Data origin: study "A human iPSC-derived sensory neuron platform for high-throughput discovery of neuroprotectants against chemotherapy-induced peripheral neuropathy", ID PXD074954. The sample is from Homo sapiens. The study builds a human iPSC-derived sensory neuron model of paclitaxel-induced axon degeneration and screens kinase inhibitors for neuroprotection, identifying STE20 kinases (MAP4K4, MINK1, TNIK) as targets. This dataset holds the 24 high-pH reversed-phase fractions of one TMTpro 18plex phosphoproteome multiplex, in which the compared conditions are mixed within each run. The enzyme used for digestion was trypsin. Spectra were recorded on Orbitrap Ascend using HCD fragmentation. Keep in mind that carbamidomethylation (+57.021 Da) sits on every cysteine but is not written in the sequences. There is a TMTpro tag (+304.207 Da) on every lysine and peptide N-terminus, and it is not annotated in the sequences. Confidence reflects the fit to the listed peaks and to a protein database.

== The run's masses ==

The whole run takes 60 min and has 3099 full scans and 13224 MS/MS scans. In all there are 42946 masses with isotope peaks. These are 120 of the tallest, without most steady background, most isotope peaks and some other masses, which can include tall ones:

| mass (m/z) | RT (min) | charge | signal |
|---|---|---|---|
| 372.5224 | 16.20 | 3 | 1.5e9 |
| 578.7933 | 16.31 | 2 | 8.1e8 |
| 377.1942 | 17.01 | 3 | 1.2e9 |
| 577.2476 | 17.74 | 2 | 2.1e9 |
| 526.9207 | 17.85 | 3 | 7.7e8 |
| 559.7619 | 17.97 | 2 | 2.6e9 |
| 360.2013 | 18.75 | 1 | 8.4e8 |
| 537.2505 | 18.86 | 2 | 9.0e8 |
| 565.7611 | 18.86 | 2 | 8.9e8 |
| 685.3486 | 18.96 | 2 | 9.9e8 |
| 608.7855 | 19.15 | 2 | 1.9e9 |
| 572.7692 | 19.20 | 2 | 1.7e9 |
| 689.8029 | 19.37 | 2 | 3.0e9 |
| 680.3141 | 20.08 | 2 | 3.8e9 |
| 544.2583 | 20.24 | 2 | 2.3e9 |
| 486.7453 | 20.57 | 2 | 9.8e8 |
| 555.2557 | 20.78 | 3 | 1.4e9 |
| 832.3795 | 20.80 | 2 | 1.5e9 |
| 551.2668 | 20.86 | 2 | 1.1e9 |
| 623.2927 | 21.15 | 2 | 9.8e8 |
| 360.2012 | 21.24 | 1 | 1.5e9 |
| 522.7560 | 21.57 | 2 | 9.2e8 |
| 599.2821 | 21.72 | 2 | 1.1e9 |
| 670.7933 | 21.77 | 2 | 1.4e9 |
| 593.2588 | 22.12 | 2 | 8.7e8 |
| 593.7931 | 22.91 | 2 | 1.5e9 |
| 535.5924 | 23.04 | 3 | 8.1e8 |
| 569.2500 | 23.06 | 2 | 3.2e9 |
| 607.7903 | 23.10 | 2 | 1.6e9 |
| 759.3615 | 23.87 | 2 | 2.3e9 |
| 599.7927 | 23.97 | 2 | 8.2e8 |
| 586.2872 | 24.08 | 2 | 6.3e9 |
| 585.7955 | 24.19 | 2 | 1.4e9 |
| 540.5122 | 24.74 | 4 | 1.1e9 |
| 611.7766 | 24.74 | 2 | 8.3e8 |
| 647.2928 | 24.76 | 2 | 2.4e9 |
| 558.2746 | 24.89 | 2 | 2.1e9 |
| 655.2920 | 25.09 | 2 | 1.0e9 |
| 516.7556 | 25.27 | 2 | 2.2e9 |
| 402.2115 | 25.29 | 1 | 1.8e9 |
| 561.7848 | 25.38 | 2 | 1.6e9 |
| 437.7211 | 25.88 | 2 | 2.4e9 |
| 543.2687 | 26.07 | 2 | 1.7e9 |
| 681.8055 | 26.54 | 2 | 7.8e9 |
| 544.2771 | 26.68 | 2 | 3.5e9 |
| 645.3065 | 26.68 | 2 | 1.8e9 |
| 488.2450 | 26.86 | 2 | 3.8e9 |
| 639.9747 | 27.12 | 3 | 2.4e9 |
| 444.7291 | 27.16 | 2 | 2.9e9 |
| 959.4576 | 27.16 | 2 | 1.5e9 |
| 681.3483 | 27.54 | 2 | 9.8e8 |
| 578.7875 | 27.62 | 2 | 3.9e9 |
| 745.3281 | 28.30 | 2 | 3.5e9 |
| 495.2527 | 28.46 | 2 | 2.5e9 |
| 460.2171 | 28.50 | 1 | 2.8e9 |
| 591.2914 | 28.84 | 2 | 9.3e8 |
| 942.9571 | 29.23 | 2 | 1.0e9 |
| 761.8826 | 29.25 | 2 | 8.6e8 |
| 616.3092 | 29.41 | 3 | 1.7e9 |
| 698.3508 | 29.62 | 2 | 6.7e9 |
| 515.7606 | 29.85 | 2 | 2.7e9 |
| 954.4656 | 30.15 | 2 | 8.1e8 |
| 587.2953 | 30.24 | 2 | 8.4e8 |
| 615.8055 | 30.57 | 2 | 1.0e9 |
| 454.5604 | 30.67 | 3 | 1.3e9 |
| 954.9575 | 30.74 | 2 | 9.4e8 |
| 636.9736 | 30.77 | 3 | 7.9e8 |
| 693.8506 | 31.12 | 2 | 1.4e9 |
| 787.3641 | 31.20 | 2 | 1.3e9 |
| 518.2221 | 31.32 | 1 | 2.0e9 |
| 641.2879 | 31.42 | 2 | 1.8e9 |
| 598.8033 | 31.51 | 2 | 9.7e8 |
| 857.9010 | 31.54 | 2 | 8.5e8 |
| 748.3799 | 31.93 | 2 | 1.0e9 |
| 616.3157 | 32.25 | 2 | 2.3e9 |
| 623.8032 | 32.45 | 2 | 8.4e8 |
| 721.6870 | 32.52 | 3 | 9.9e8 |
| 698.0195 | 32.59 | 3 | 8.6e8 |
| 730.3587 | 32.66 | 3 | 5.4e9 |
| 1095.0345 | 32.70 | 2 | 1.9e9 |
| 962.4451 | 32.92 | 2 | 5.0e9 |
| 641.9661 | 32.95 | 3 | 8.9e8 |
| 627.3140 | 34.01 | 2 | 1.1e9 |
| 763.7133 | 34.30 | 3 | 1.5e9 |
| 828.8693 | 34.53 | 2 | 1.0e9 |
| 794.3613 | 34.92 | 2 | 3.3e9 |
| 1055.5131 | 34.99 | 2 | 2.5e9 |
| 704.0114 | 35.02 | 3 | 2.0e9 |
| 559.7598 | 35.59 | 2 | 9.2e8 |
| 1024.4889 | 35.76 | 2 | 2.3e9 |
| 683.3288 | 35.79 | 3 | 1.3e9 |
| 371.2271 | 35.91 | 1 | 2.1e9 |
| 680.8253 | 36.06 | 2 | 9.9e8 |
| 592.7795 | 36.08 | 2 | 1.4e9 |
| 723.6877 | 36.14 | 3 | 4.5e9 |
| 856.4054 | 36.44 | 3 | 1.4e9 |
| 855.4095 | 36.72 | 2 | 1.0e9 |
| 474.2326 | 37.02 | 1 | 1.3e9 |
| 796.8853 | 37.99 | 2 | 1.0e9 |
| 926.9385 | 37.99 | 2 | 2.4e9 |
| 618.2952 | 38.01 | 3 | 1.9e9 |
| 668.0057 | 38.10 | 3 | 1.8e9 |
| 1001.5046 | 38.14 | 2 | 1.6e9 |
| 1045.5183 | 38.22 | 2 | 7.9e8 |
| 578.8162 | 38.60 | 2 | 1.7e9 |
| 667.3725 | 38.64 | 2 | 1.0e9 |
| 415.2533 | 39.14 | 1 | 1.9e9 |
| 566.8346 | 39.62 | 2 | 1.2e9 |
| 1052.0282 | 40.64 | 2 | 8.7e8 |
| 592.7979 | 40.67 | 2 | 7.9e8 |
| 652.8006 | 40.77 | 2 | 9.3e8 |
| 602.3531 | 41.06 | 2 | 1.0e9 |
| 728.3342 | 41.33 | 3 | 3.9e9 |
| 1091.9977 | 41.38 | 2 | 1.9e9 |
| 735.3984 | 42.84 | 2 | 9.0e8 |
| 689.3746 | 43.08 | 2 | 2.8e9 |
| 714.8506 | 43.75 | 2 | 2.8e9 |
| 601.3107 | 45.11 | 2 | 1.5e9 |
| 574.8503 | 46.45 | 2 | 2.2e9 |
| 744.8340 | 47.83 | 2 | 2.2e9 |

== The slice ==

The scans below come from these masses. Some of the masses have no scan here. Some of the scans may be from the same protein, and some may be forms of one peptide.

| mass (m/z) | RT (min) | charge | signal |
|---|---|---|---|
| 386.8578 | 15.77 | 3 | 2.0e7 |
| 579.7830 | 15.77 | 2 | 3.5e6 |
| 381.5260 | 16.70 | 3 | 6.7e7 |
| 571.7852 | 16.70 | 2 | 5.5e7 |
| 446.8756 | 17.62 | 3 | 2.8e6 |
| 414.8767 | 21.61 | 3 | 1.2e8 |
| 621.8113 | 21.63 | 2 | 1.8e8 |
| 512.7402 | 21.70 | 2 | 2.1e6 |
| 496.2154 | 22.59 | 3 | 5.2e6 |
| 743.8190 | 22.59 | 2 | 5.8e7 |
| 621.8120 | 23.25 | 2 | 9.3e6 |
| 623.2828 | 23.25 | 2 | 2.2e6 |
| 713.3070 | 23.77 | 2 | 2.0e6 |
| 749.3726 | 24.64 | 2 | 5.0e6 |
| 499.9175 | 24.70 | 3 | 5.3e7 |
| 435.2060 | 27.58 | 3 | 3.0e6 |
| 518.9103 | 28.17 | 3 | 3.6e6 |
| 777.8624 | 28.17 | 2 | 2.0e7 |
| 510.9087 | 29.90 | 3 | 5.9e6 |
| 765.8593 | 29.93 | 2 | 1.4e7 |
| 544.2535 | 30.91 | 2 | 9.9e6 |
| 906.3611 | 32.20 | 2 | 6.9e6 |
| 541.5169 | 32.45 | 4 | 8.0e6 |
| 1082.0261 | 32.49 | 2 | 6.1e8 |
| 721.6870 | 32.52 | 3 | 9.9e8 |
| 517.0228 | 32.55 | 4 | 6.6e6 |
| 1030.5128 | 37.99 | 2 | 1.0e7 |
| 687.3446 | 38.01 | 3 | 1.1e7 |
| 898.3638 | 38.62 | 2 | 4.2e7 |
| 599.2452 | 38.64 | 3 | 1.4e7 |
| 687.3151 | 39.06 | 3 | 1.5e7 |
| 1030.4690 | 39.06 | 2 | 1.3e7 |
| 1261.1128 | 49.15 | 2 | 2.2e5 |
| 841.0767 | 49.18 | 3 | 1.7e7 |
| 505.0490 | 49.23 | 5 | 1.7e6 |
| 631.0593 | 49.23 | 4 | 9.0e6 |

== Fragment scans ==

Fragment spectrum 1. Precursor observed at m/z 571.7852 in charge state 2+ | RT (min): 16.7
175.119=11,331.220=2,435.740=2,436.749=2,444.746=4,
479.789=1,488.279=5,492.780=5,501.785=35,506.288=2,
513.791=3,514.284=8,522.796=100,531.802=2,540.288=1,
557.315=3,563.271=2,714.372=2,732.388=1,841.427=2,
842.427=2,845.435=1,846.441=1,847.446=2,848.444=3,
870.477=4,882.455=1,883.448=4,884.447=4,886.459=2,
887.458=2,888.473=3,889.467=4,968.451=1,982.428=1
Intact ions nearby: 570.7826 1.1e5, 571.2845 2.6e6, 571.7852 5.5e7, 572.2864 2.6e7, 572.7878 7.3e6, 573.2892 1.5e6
Top candidate: GGS(ph)PERR (95%)
Peaks accounted for: y1 at 175.119; y2 at 331.220; b6-H3PO4^2 at 435.740; b3-H3PO4 at 488.279; precursor-H3PO4^2 at 522.796; y4-NH3 at 540.288; y4 at 557.315; precursor-NH3^2 at 563.271; b5-H3PO4 at 714.372; b6-H3PO4 at 870.477; b6 at 968.451

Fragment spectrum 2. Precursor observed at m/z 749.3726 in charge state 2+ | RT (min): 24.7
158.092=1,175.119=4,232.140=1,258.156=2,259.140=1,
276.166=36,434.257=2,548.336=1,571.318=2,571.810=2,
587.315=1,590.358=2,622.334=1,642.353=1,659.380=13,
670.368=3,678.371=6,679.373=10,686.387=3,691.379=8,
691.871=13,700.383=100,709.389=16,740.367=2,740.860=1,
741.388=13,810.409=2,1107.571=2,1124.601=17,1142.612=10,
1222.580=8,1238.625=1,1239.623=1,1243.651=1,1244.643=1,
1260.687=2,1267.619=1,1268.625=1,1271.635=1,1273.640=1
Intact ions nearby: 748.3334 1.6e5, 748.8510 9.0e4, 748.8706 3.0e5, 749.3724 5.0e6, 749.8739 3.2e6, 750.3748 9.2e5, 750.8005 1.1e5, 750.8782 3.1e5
Top candidate: ERS(ph)PGPVDTR (99%)
Peaks accounted for: y1-NH3 at 158.092; y1 at 175.119; y2-H2O at 258.156; y2-NH3 at 259.140; y2 at 276.166; b1 at 434.257; y5 at 587.315; b2 at 590.358; b3-H3PO4 at 659.380; precursor-H3PO4^2 at 700.383; precursor-H2O^2 at 740.367; precursor-NH3^2 at 740.860; y7 at 741.388; y8-H3PO4 at 810.409; b8-H3PO4 at 1124.601; b8 at 1222.580

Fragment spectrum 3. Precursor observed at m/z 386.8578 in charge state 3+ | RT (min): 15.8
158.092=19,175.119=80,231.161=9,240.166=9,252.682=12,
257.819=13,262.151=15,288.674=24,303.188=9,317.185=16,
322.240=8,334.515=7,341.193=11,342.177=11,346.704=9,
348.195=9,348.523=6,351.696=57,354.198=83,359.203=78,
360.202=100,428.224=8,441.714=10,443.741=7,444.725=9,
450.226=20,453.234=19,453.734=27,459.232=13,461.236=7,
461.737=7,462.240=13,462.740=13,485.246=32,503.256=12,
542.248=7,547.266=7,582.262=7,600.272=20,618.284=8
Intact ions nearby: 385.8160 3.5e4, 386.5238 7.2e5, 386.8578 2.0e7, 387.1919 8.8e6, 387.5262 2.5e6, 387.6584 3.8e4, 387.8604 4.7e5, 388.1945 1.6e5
Top candidate: RDGS(ph)PSR (99%)
Peaks accounted for: y1-NH3 at 158.092; y1 at 175.119; b1^2 at 231.161; y2 at 262.151; b2^2 at 288.674; b3^2 at 317.185; y3-H2O at 341.193; y3-NH3 at 342.177; b4-H3PO4^2 at 351.696; precursor-H3PO4^3 at 354.198; y3 at 359.203; y4-H3PO4 at 428.224; b6-H3PO4^2 at 443.741; y5-H3PO4 at 485.246; y6-H3PO4 at 600.272

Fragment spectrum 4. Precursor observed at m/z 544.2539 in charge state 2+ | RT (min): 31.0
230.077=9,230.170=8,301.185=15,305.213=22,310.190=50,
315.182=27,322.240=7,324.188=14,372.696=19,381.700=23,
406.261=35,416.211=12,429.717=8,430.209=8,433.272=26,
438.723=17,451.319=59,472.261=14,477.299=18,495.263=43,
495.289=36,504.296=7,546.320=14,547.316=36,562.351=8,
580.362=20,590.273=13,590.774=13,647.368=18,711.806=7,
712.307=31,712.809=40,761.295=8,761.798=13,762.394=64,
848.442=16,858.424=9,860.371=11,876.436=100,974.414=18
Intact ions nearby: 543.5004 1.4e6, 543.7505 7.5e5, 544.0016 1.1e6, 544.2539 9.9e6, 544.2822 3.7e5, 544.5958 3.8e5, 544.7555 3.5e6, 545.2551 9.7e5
Top candidate: no confident match

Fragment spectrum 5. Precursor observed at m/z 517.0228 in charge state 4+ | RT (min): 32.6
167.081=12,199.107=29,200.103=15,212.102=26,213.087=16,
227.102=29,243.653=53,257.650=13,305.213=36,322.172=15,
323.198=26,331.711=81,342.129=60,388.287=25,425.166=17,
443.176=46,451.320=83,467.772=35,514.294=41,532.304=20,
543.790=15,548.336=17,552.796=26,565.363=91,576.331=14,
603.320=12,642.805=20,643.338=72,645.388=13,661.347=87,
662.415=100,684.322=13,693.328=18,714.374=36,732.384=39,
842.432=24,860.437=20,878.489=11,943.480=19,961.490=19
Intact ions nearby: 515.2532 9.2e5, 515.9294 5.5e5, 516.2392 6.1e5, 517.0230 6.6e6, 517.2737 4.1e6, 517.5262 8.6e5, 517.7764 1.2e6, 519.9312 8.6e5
Top candidate: S(-h2o)SAEAQTPEDTPNK (45%) / SS(-h2o)AEAQTPEDTPNK (45%)
Positional isomers that this scan does not fully resolve.
Peaks accounted for, assuming the first: int(TP) at 199.107; int(AQ) at 200.103; int(PN) at 212.102; int(PE) at 227.102; tag ion at 305.213; y3-NH3^2 at 323.198; y3^2 at 331.711; int(PED) at 342.129; int(TPED) at 443.176; y1 at 451.320; b3-H2O at 514.294; b3 at 532.304; y7-H2O^2 at 543.790; y2-NH3 at 548.336; y7^2 at 552.796; y2 at 565.363; y8^2 at 603.320; b4-H2O at 643.338; y3-NH3 at 645.388; b4 at 661.347; y3 at 662.415; b5-H2O at 714.374; b5 at 732.384; b6-H2O at 842.432; b6 at 860.437; y5 at 878.489; b7-H2O at 943.480; b7 at 961.490

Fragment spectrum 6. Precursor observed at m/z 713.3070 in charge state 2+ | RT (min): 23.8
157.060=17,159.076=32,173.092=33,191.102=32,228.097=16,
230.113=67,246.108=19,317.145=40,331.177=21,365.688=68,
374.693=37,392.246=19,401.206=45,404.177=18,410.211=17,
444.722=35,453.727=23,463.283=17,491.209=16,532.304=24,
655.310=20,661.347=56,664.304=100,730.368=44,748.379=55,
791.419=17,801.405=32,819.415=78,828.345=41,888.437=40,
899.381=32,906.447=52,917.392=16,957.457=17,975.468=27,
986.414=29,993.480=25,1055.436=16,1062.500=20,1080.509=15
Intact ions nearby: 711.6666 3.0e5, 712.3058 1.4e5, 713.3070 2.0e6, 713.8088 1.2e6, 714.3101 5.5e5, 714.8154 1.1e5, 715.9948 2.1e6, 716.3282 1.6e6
Top candidate: SAS(ph)ESASSSGTA (99%)
Peaks accounted for: int(SA) at 159.076; y2-H2O at 173.092; y2 at 191.102; int(SAS-H2O) at 228.097; y3-H2O at 230.113; int(SAS) at 246.108; y4-H2O at 317.145; b1 at 392.246; y5-H2O at 404.177; b2 at 463.283; y6-H2O at 491.209; b3-H3PO4 at 532.304; b4-H3PO4 at 661.347; b5-H3PO4 at 748.379; b6-H3PO4 at 819.415; b5-H2O at 828.345; b6-H2O at 899.381; b7-H3PO4 at 906.447; b6 at 917.392; b7-H2O at 986.414; b8-H3PO4 at 993.480; b9-H3PO4 at 1080.509

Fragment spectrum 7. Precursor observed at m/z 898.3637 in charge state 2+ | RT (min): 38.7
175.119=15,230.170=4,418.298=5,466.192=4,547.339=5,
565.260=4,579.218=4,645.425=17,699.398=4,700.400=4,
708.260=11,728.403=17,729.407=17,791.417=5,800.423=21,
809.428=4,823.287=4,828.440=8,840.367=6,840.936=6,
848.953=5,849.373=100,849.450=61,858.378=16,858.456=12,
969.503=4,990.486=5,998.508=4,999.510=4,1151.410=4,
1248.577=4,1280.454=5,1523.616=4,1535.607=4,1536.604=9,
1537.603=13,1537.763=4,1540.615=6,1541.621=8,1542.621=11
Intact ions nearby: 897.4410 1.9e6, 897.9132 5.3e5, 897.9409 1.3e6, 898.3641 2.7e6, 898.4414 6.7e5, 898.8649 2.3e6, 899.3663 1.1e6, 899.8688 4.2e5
Top candidate: LEMQS(ph)DEECDR (99%)
Peaks accounted for: y1 at 175.119; b1 at 418.298; b2 at 547.339; y4 at 579.218; y5 at 708.260; y6 at 823.287; precursor-H3PO4^2 at 849.373; b6-H3PO4 at 990.486; y9-H3PO4 at 1151.410; b8-H3PO4 at 1248.577; y10-H3PO4 at 1280.454; b10-H3PO4 at 1523.616

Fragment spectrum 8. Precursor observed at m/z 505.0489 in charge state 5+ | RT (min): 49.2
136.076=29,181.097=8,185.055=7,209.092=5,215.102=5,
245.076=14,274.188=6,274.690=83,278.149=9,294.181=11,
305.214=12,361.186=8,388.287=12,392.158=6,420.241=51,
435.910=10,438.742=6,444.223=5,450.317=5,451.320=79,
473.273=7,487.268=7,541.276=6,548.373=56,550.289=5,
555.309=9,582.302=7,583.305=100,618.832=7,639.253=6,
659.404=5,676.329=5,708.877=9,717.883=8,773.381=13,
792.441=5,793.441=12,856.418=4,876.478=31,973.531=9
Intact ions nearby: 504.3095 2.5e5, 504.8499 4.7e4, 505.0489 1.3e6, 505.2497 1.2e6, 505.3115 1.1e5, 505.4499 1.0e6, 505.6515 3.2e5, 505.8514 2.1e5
Top candidate: DYPLT(ph)PPPS(ph)PTVDEPK (85%) / DYPLT(ph)PPPSPT(ph)VDEPK (10%)
Positional isomers that this scan does not fully resolve.
Peaks accounted for, assuming the first: imm(Y) at 136.076; int(VD) at 215.102; int(DE) at 245.076; y2^2 at 274.690; tag ion at 305.214; int(PLT(ph)) at 392.158; b1 at 420.241; y1 at 451.320; y2 at 548.373; a2 at 555.309; b2 at 583.305; y3-H2O at 659.404; y4 at 792.441; b4 at 793.441; b5-H3PO4 at 876.478; b6-H3PO4 at 973.531

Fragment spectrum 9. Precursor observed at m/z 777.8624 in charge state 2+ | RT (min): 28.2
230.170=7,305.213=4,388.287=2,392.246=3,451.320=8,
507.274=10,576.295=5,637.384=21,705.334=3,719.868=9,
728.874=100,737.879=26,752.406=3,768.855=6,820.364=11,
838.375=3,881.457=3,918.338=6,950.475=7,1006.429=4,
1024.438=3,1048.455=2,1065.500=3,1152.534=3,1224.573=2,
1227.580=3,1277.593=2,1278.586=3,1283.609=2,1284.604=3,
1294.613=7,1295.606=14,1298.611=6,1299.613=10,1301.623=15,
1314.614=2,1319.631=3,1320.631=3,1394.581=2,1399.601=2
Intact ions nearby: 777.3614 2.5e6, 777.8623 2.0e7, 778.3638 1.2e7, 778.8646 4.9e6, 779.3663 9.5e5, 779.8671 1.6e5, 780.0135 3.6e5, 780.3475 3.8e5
Top candidate: SDS(ph)EDGEK (99%)
Peaks accounted for: tag ion at 305.213; b1 at 392.246; y1 at 451.320; b2 at 507.274; b3-H3PO4 at 576.295; y3 at 637.384; b4-H3PO4 at 705.334; precursor-H3PO4^2 at 728.874; y4 at 752.406; precursor-H2O^2 at 768.855; b5-H3PO4 at 820.364; y5 at 881.457; b5 at 918.338; y6-H3PO4 at 950.475; b7-H3PO4 at 1006.429; y6 at 1048.455; y7-H3PO4 at 1065.500

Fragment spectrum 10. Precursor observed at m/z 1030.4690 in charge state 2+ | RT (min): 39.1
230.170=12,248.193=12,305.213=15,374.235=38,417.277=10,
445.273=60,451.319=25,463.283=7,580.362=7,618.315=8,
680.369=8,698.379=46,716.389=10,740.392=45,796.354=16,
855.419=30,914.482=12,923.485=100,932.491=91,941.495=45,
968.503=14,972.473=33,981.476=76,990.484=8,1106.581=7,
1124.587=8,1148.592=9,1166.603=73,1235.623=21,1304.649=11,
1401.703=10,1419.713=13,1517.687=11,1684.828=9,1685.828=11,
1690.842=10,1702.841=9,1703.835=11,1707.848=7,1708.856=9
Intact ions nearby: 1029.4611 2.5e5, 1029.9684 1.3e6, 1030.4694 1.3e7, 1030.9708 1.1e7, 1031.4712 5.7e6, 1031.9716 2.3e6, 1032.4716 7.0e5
Top candidate: S(ph)APSS(ph)PTLDCEK (95%)
Peaks accounted for: tag ion at 305.213; b2-H3PO4 at 445.273; y1 at 451.319; y2 at 580.362; y8-H3PO4^2 at 618.315; y3 at 740.392; b5-H3PO4 at 796.354; y4 at 855.419; y5 at 968.503; precursor-H3PO4^2 at 981.476; y7-H2O at 1148.592; y7 at 1166.603; y8-H3PO4 at 1235.623; y10-H3PO4 at 1419.713; y10 at 1517.687

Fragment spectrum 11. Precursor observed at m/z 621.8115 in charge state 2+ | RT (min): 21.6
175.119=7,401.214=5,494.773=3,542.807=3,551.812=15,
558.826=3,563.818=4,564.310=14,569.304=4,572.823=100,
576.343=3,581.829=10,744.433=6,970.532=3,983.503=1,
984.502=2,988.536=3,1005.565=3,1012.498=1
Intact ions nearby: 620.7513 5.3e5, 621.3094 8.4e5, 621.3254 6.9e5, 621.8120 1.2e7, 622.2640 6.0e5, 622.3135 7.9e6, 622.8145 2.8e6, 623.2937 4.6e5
Top candidate: RDVS(ph)PER (98%)
Peaks accounted for: y1 at 175.119; y3 at 401.214; y5-H3PO4 at 569.304; precursor-H3PO4^2 at 572.823; b2 at 576.343; b4-H3PO4 at 744.433; b6-H3PO4 at 970.532

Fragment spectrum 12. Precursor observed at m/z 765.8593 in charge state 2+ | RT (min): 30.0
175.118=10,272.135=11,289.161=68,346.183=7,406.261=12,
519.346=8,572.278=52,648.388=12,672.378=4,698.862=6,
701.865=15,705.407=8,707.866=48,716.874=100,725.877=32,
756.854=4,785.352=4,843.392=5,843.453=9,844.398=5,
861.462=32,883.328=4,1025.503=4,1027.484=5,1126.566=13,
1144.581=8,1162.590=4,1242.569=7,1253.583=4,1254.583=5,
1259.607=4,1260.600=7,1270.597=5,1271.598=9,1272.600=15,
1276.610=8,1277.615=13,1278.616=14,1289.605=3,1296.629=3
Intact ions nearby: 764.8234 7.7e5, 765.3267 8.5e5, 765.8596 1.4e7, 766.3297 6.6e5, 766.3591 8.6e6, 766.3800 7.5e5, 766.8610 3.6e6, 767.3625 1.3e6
Top candidate: TIEGSS(ph)PADNR (90%) / TIEGS(ph)SPADNR (5%)
Positional isomers that this scan does not fully resolve.
Peaks accounted for, assuming the first: y1 at 175.118; y2-NH3 at 272.135; y2 at 289.161; b1 at 406.261; b2 at 519.346; y5 at 572.278; b3 at 648.388; b4 at 705.407; precursor-H3PO4^2 at 716.874; precursor-H2O^2 at 756.854; y8-H3PO4 at 785.352; b6-H3PO4 at 861.462; y8 at 883.328; y10-H3PO4 at 1027.484; b9-H3PO4 at 1144.581

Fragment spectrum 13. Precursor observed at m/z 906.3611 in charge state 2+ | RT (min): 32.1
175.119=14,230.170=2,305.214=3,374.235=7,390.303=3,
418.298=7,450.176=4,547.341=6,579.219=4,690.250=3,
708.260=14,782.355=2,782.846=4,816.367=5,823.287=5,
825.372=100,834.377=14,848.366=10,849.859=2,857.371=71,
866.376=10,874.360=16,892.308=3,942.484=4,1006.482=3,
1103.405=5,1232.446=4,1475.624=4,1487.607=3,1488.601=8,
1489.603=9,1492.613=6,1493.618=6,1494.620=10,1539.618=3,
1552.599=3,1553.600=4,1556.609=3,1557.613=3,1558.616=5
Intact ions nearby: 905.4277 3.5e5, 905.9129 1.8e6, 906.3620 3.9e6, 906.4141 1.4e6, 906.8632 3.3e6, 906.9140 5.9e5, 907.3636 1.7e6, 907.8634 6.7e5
Compared with scan 7, this peptide measures about 15.99 Da heavier. The peaks in common include that scan's b1, b2, y1, y4, y5 and y6.
Top candidate: LEM(ox)QS(ph)DEECDR (99%)
Peaks accounted for: y1 at 175.119; tag ion at 305.214; a1 at 390.303; b1 at 418.298; y3 at 450.176; b2 at 547.341; y4 at 579.219; y5-H2O at 690.250; y5 at 708.260; y6 at 823.287; precursor-H3PO4^2 at 857.371; precursor-CH4SO^2 at 874.360; y7-H3PO4 at 892.308; b6-H3PO4 at 1006.482; b10-H3PO4 at 1539.618

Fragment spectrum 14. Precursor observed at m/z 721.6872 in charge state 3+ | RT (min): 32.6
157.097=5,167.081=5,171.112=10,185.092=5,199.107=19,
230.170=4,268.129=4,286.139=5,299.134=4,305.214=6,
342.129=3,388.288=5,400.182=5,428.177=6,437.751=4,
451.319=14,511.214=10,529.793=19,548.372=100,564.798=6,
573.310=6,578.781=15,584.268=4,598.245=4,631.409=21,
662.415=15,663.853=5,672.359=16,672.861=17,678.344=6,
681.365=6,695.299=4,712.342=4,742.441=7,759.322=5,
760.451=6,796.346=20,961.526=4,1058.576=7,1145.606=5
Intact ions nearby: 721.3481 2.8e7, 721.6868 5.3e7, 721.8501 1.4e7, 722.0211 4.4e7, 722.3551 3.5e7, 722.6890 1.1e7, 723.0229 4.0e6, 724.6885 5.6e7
Top candidate: SS(ph)AEAQTPEDTPNK (20%) / SSAEAQTPEDT(ph)PNK (20%) / SSAEAQT(ph)PEDTPNK (15%) / S(ph)SAEAQTPEDTPNK (10%)
Positional isomers that this scan does not fully resolve.
Peaks accounted for, assuming the first: tag ion at 305.214; y1 at 451.319; y3 at 662.415; b4 at 759.322

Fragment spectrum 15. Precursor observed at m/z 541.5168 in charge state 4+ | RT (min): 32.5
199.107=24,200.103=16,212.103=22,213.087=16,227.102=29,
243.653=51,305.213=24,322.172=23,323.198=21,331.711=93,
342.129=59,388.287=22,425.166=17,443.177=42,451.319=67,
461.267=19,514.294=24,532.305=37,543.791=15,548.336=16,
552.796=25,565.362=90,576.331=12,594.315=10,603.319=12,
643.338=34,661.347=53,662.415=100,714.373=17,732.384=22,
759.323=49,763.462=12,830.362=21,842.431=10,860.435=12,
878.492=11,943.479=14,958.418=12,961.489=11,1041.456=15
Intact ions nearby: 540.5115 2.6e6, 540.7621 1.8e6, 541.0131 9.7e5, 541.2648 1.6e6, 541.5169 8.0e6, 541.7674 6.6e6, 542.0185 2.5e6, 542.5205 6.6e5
Top candidate: SS(ph)AEAQTPEDTPNK (65%) / S(ph)SAEAQTPEDTPNK (35%)
Positional isomers that this scan does not fully resolve.
Peaks accounted for, assuming the first: int(TP) at 199.107; int(AQ) at 200.103; int(PN) at 212.103; int(PE) at 227.102; tag ion at 305.213; y3-NH3^2 at 323.198; y3^2 at 331.711; int(PED) at 342.129; int(TPED) at 443.177; y1 at 451.319; b2-H3PO4 at 461.267; b3-H3PO4 at 532.305; y7-H2O^2 at 543.791; y2-NH3 at 548.336; y7^2 at 552.796; y2 at 565.362; y8-H2O^2 at 594.315; y8^2 at 603.319; b4-H3PO4 at 661.347; y3 at 662.415; b5-H3PO4 at 732.384; b4 at 759.323; y4 at 763.462; b5 at 830.362; b6-H3PO4 at 860.435; y5 at 878.492; b6 at 958.418; b7-H3PO4 at 961.489; b7-H2O at 1041.456

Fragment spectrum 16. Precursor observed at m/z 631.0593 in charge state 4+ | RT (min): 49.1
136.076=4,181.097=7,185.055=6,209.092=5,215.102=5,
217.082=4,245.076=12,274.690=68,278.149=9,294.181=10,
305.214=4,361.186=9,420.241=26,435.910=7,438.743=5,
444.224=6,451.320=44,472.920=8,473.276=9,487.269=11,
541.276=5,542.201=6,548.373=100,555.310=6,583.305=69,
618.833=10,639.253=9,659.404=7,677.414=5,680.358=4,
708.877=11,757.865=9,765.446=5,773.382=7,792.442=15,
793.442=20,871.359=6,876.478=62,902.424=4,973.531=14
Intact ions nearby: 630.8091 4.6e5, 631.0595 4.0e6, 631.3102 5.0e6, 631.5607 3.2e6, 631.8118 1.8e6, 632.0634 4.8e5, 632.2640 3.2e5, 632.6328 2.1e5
The same neutral mass as scan 8, in a different charge state and at about the same time. Shared peaks include that scan's b1, b2, b4, y1, y2, y2^2 and y4.
Top candidate: DYPLT(ph)PPPS(ph)PTVDEPK (90%) / DYPLT(ph)PPPSPT(ph)VDEPK (10%)
Positional isomers that this scan does not fully resolve.
Peaks accounted for, assuming the first: imm(Y) at 136.076; int(VD) at 215.102; int(DE-CO) at 217.082; int(DE) at 245.076; y2^2 at 274.690; tag ion at 305.214; b1 at 420.241; y1 at 451.320; y2 at 548.373; a2 at 555.310; b2 at 583.305; y3-H2O at 659.404; y3 at 677.414; b3 at 680.358; a4 at 765.446; y4 at 792.442; b4 at 793.442; b5-H3PO4 at 876.478; b6-H3PO4 at 973.531

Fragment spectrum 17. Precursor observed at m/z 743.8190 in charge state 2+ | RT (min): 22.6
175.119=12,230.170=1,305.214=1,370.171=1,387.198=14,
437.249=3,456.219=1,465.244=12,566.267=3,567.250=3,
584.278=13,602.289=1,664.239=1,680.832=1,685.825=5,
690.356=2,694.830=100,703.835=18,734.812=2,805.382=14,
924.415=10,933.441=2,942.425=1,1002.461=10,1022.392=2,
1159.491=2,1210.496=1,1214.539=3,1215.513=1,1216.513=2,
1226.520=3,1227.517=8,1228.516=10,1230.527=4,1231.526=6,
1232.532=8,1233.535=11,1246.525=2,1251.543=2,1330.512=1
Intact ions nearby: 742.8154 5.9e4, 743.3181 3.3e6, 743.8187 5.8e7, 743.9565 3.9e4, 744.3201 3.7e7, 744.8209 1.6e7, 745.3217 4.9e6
Top candidate: CPQDQS(ph)PDR (99%)
Peaks accounted for: y1 at 175.119; tag ion at 305.214; y3-NH3 at 370.171; y3 at 387.198; a1 at 437.249; y4-H3PO4 at 456.219; b1 at 465.244; y5-H3PO4 at 584.278; y5-H2O at 664.239; b3 at 690.356; precursor-H3PO4^2 at 694.830; precursor-H2O^2 at 734.812; b4 at 805.382; y8-H3PO4 at 924.415; b5 at 933.441; b6-H3PO4 at 1002.461; y8 at 1022.392; b8-H3PO4 at 1214.539

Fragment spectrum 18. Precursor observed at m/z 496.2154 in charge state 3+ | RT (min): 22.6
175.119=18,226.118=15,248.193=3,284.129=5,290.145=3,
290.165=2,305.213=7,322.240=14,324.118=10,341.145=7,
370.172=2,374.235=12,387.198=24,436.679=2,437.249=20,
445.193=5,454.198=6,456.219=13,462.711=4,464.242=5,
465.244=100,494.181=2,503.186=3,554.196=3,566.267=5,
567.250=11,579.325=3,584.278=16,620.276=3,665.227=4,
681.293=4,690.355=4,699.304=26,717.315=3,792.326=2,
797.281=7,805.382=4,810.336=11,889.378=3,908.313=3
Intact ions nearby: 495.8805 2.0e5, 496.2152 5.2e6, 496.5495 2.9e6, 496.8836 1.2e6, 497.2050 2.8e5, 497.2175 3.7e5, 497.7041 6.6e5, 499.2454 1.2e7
Same neutral mass as scan 17, in a different charge state and at about the same time. Recurring here: scan 17's b1, b3, b4, y1 and y3.
Top candidate: CPQDQS(ph)PDR (99%)
Peaks accounted for: y1 at 175.119; int(PQ) at 226.118; y2 at 290.145; tag ion at 305.213; int(PQD) at 341.145; y3-NH3 at 370.172; y3 at 387.198; a1 at 437.249; y4-H3PO4 at 456.219; y8-H3PO4^2 at 462.711; b1 at 465.244; y8-NH3^2 at 503.186; y4 at 554.196; y5-H3PO4 at 584.278; y5-NH3 at 665.227; b3 at 690.355; y6-H3PO4 at 699.304; y6 at 797.281; b4 at 805.382; y7-NH3 at 908.313

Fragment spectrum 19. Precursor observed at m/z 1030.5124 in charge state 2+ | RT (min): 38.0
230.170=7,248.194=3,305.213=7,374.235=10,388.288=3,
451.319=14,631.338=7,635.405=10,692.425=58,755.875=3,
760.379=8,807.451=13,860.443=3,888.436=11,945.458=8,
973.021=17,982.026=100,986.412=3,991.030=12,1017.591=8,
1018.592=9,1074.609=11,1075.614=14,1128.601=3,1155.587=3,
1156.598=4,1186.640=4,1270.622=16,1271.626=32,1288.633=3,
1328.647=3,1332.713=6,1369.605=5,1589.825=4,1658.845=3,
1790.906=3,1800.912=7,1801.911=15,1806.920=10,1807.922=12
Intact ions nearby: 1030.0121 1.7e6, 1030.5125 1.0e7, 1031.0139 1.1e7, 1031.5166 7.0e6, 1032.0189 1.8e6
Top candidate: S(ph)GAEEQGPIDGPSK (99%)
Peaks accounted for: tag ion at 305.213; y1 at 451.319; b4-H3PO4 at 631.338; y3 at 635.405; y4 at 692.425; b5-H3PO4 at 760.379; y5 at 807.451; b6-H3PO4 at 888.436; b7-H3PO4 at 945.458; b6 at 986.412; y7 at 1017.591; y7+i at 1018.592; y8 at 1074.609; y8+i at 1075.614; b9-H3PO4 at 1155.587; b9-H3PO4+i at 1156.598; b10-H3PO4 at 1270.622

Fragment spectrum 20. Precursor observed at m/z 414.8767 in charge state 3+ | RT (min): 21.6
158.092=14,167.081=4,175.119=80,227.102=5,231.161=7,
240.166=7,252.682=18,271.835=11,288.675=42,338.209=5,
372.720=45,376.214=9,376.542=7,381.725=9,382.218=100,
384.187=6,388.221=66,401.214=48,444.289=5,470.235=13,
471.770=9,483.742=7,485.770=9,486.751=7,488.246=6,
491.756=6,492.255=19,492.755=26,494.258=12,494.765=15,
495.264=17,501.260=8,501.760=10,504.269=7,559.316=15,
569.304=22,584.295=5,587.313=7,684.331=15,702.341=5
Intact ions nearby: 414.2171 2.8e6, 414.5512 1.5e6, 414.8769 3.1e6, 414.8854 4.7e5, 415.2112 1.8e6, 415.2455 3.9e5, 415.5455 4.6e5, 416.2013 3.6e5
Top candidate: RDVS(ph)PER (99%)
Peaks accounted for: y1-NH3 at 158.092; y1 at 175.119; int(PE) at 227.102; b1^2 at 231.161; b2^2 at 288.675; b3^2 at 338.209; b4-H3PO4^2 at 372.720; precursor-H3PO4^3 at 382.218; y3-NH3 at 384.187; y3 at 401.214; b5^2 at 470.235; b6-H3PO4^2 at 485.770; b2-NH3 at 559.316; y5-H3PO4 at 569.304; y6-H3PO4 at 684.331

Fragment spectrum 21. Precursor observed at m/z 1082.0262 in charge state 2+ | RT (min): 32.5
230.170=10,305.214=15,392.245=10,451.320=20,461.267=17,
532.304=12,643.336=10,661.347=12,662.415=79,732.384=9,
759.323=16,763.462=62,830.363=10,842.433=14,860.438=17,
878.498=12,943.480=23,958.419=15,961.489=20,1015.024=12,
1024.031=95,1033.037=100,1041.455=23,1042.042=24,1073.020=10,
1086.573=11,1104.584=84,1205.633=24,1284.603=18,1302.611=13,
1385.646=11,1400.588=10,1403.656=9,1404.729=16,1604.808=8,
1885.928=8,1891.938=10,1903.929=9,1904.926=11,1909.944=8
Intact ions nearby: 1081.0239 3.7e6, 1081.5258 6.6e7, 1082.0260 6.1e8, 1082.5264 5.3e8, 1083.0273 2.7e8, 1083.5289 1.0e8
Top candidate: SS(ph)AEAQTPEDTPNK (98%)
Peaks accounted for: tag ion at 305.214; b1 at 392.245; y1 at 451.320; b2-H3PO4 at 461.267; b3-H3PO4 at 532.304; b4-H3PO4 at 661.347; y3 at 662.415; b5-H3PO4 at 732.384; b4 at 759.323; y4 at 763.462; b5 at 830.363; b6-H3PO4 at 860.438; y5 at 878.498; b6 at 958.419; b7-H3PO4 at 961.489; precursor-H3PO4^2 at 1033.037; b7-H2O at 1041.455; precursor-H2O^2 at 1073.020; y7-H2O at 1086.573; y7 at 1104.584; y8 at 1205.633; b10-H3PO4 at 1302.611; b10 at 1400.588; b11-H3PO4 at 1403.656; y10 at 1404.729; y12 at 1604.808

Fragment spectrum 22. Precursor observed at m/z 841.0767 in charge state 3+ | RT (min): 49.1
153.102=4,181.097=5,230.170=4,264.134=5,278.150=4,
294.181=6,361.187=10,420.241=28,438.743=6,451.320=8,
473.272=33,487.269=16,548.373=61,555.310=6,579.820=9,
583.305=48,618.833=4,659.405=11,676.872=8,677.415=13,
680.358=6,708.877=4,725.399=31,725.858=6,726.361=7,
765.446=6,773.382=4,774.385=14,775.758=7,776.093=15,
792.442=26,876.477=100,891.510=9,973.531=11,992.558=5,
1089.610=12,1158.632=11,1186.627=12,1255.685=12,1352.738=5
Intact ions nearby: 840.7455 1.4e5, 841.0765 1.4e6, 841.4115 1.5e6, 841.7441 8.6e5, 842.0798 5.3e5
Same neutral mass as scan 8, at another charge and at about the same time. The peaks in common include that scan's b1, b2, y1, y2 and y4.
Top candidate: DYPLT(ph)PPPS(ph)PTVDEPK (99%)
Peaks accounted for: b1 at 420.241; y1 at 451.320; y2 at 548.373; a2 at 555.310; y8-H3PO4^2 at 579.820; b2 at 583.305; y3-H2O at 659.405; y10-H3PO4^2 at 676.872; y3 at 677.415; b3 at 680.358; y11-H3PO4^2 at 725.399; y10^2 at 725.858; y10^2+i at 726.361; y11^2 at 774.385; y4 at 792.442; b5-H3PO4 at 876.477; y5 at 891.510; b6-H3PO4 at 973.531; y6 at 992.558; y7 at 1089.610; y8-H3PO4 at 1158.632; y9-H3PO4 at 1255.685; y10-H3PO4 at 1352.738

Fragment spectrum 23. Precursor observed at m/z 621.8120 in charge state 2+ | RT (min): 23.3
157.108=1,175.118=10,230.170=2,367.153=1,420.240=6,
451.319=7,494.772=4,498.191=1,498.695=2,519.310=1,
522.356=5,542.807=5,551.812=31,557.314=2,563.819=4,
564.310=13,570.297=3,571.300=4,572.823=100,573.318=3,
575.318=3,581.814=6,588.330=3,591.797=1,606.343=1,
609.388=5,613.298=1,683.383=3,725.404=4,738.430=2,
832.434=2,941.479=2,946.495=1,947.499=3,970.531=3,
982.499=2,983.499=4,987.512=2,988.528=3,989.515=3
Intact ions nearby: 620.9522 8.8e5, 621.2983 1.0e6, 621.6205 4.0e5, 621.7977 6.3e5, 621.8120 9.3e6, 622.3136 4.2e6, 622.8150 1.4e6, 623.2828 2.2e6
Top candidate: DVS(ph)PERR (95%)
Peaks accounted for: y1-H2O at 157.108; y1 at 175.118; b1 at 420.240; b2 at 519.310; y4 at 557.314; precursor-H3PO4^2 at 572.823; b3-H3PO4 at 588.330; precursor-NH3^2 at 613.298; y6-H3PO4 at 725.404; b6-H3PO4 at 970.531

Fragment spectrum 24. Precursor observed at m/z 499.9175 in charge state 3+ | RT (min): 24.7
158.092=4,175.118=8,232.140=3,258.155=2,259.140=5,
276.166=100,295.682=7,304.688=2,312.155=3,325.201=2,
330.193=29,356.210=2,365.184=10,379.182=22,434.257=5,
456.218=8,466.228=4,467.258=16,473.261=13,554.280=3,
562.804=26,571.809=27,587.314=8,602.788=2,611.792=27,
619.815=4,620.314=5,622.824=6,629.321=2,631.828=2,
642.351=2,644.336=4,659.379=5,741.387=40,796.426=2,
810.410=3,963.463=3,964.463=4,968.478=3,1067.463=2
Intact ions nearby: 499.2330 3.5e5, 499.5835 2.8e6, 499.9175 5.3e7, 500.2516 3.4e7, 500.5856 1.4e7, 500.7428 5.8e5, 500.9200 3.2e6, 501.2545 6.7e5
Same neutral mass as scan 2, at another charge and at about the same time. Shared peaks include scan 2's b1, y1, y2, y5 and y7.
Top candidate: ERS(ph)PGPVDTR (99%)
Peaks accounted for: y1-NH3 at 158.092; y1 at 175.118; y2-H2O at 258.155; y2-NH3 at 259.140; y2 at 276.166; b2^2 at 295.682; int(PVD) at 312.155; b3-H3PO4^2 at 330.193; b3^2 at 379.182; b1 at 434.257; b5^2 at 456.218; int(PGPVD) at 466.228; precursor-H3PO4^3 at 467.258; b7^2 at 554.280; b8-H3PO4^2 at 562.804; y5 at 587.314; b8-H2O^2 at 602.788; b8^2 at 611.792; y6 at 644.336; b3-H3PO4 at 659.379; y7 at 741.387; y8-H3PO4 at 810.410

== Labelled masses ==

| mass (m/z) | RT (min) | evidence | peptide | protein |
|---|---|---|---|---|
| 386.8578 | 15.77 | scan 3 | RDGS(ph)PSR | MAGI1 |
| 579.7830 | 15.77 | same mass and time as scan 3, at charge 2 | RDGS(ph)PSR | MAGI1 |
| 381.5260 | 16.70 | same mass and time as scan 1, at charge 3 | GGS(ph)PERR | MAGI1 (or a close relative) |
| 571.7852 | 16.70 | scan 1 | GGS(ph)PERR | MAGI1 (or a close relative) |
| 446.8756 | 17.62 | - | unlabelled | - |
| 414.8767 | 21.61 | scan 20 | RDVS(ph)PER | MAGI1 |
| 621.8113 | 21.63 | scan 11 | RDVS(ph)PER | MAGI1 |
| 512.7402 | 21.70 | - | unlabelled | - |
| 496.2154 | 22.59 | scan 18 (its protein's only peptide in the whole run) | CPQDQS(ph)PDR | GZF1 (rests on one peptide) |
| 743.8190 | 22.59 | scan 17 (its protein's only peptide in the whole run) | CPQDQS(ph)PDR | GZF1 (rests on one peptide) |
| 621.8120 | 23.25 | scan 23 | DVS(ph)PERR | MAGI1 |
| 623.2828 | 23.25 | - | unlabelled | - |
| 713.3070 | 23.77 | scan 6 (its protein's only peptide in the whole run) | SAS(ph)ESASSSGTA | REEP1 (rests on one peptide) |
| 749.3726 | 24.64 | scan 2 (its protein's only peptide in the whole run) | ERS(ph)PGPVDTR | CBARP (rests on one peptide) |
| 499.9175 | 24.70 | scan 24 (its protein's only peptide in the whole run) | ERS(ph)PGPVDTR | CBARP (rests on one peptide) |
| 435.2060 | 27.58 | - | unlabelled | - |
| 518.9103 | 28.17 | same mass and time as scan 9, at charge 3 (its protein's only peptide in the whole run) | SDS(ph)EDGEK | AP3B1 (rests on one peptide) |
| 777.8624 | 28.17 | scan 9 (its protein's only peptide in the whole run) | SDS(ph)EDGEK | AP3B1 (rests on one peptide) |
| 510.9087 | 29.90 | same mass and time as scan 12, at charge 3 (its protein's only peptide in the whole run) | TIEGSS(ph)PADNR (site uncertain) | MTMR6 (rests on one peptide) |
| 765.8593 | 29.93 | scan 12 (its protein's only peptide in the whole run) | TIEGSS(ph)PADNR (site uncertain) | MTMR6 (rests on one peptide) |
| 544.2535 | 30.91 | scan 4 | unlabelled | - |
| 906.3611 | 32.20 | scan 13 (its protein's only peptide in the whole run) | LEM(ox)QS(ph)DEECDR | IKZF2 (rests on one peptide) |
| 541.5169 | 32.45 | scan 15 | SS(ph)AEAQTPEDTPNK (site uncertain) | TGOLN2 |
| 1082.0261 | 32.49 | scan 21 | SS(ph)AEAQTPEDTPNK | TGOLN2 |
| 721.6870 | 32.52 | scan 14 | SS(ph)AEAQTPEDTPNK (only a guess) | TGOLN2, if the peptide is right |
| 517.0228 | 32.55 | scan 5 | S(-h2o)SAEAQTPEDTPNK (site uncertain) | TGOLN2 |
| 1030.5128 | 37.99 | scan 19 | S(ph)GAEEQGPIDGPSK | TGOLN2 |
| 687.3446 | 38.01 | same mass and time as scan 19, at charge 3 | S(ph)GAEEQGPIDGPSK | TGOLN2 |
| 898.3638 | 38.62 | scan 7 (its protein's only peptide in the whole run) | LEMQS(ph)DEECDR | IKZF2 (rests on one peptide) |
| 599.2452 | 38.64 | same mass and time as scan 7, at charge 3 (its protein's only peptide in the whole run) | LEMQS(ph)DEECDR | IKZF2 (rests on one peptide) |
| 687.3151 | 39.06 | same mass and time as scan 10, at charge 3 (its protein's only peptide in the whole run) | S(ph)APSS(ph)PTLDCEK | NDEL1 (rests on one peptide) |
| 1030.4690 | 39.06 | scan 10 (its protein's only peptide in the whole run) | S(ph)APSS(ph)PTLDCEK | NDEL1 (rests on one peptide) |
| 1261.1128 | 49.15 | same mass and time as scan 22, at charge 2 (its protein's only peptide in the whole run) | DYPLT(ph)PPPS(ph)PTVDEPK | VPS13D (rests on one peptide) |
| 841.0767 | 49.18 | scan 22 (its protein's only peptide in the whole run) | DYPLT(ph)PPPS(ph)PTVDEPK | VPS13D (rests on one peptide) |
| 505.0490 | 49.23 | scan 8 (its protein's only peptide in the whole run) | DYPLT(ph)PPPS(ph)PTVDEPK (site uncertain) | VPS13D (rests on one peptide) |
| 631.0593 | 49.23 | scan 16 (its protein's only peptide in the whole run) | DYPLT(ph)PPPS(ph)PTVDEPK (site uncertain) | VPS13D (rests on one peptide) |

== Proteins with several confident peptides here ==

- Scans 1, 3, 11, 20 and 23: 4 peptides of Membrane-associated guanylate kinase, WW and PDZ domain-containing protein 1 (MAGI1, Q96QZ7). These scans cover residues 1376-1383, 1392-1398 and 1418-1424 of its 1491 residues. 1 of the peptides could also come from a close relative.
- Scans 5, 15, 19 and 21: 2 peptides of Trans-Golgi network integral membrane protein 2 (TGOLN2, O43493). These scans cover residues 70-83 and 224-237 of its 437 residues. Scan 14 may belong here too.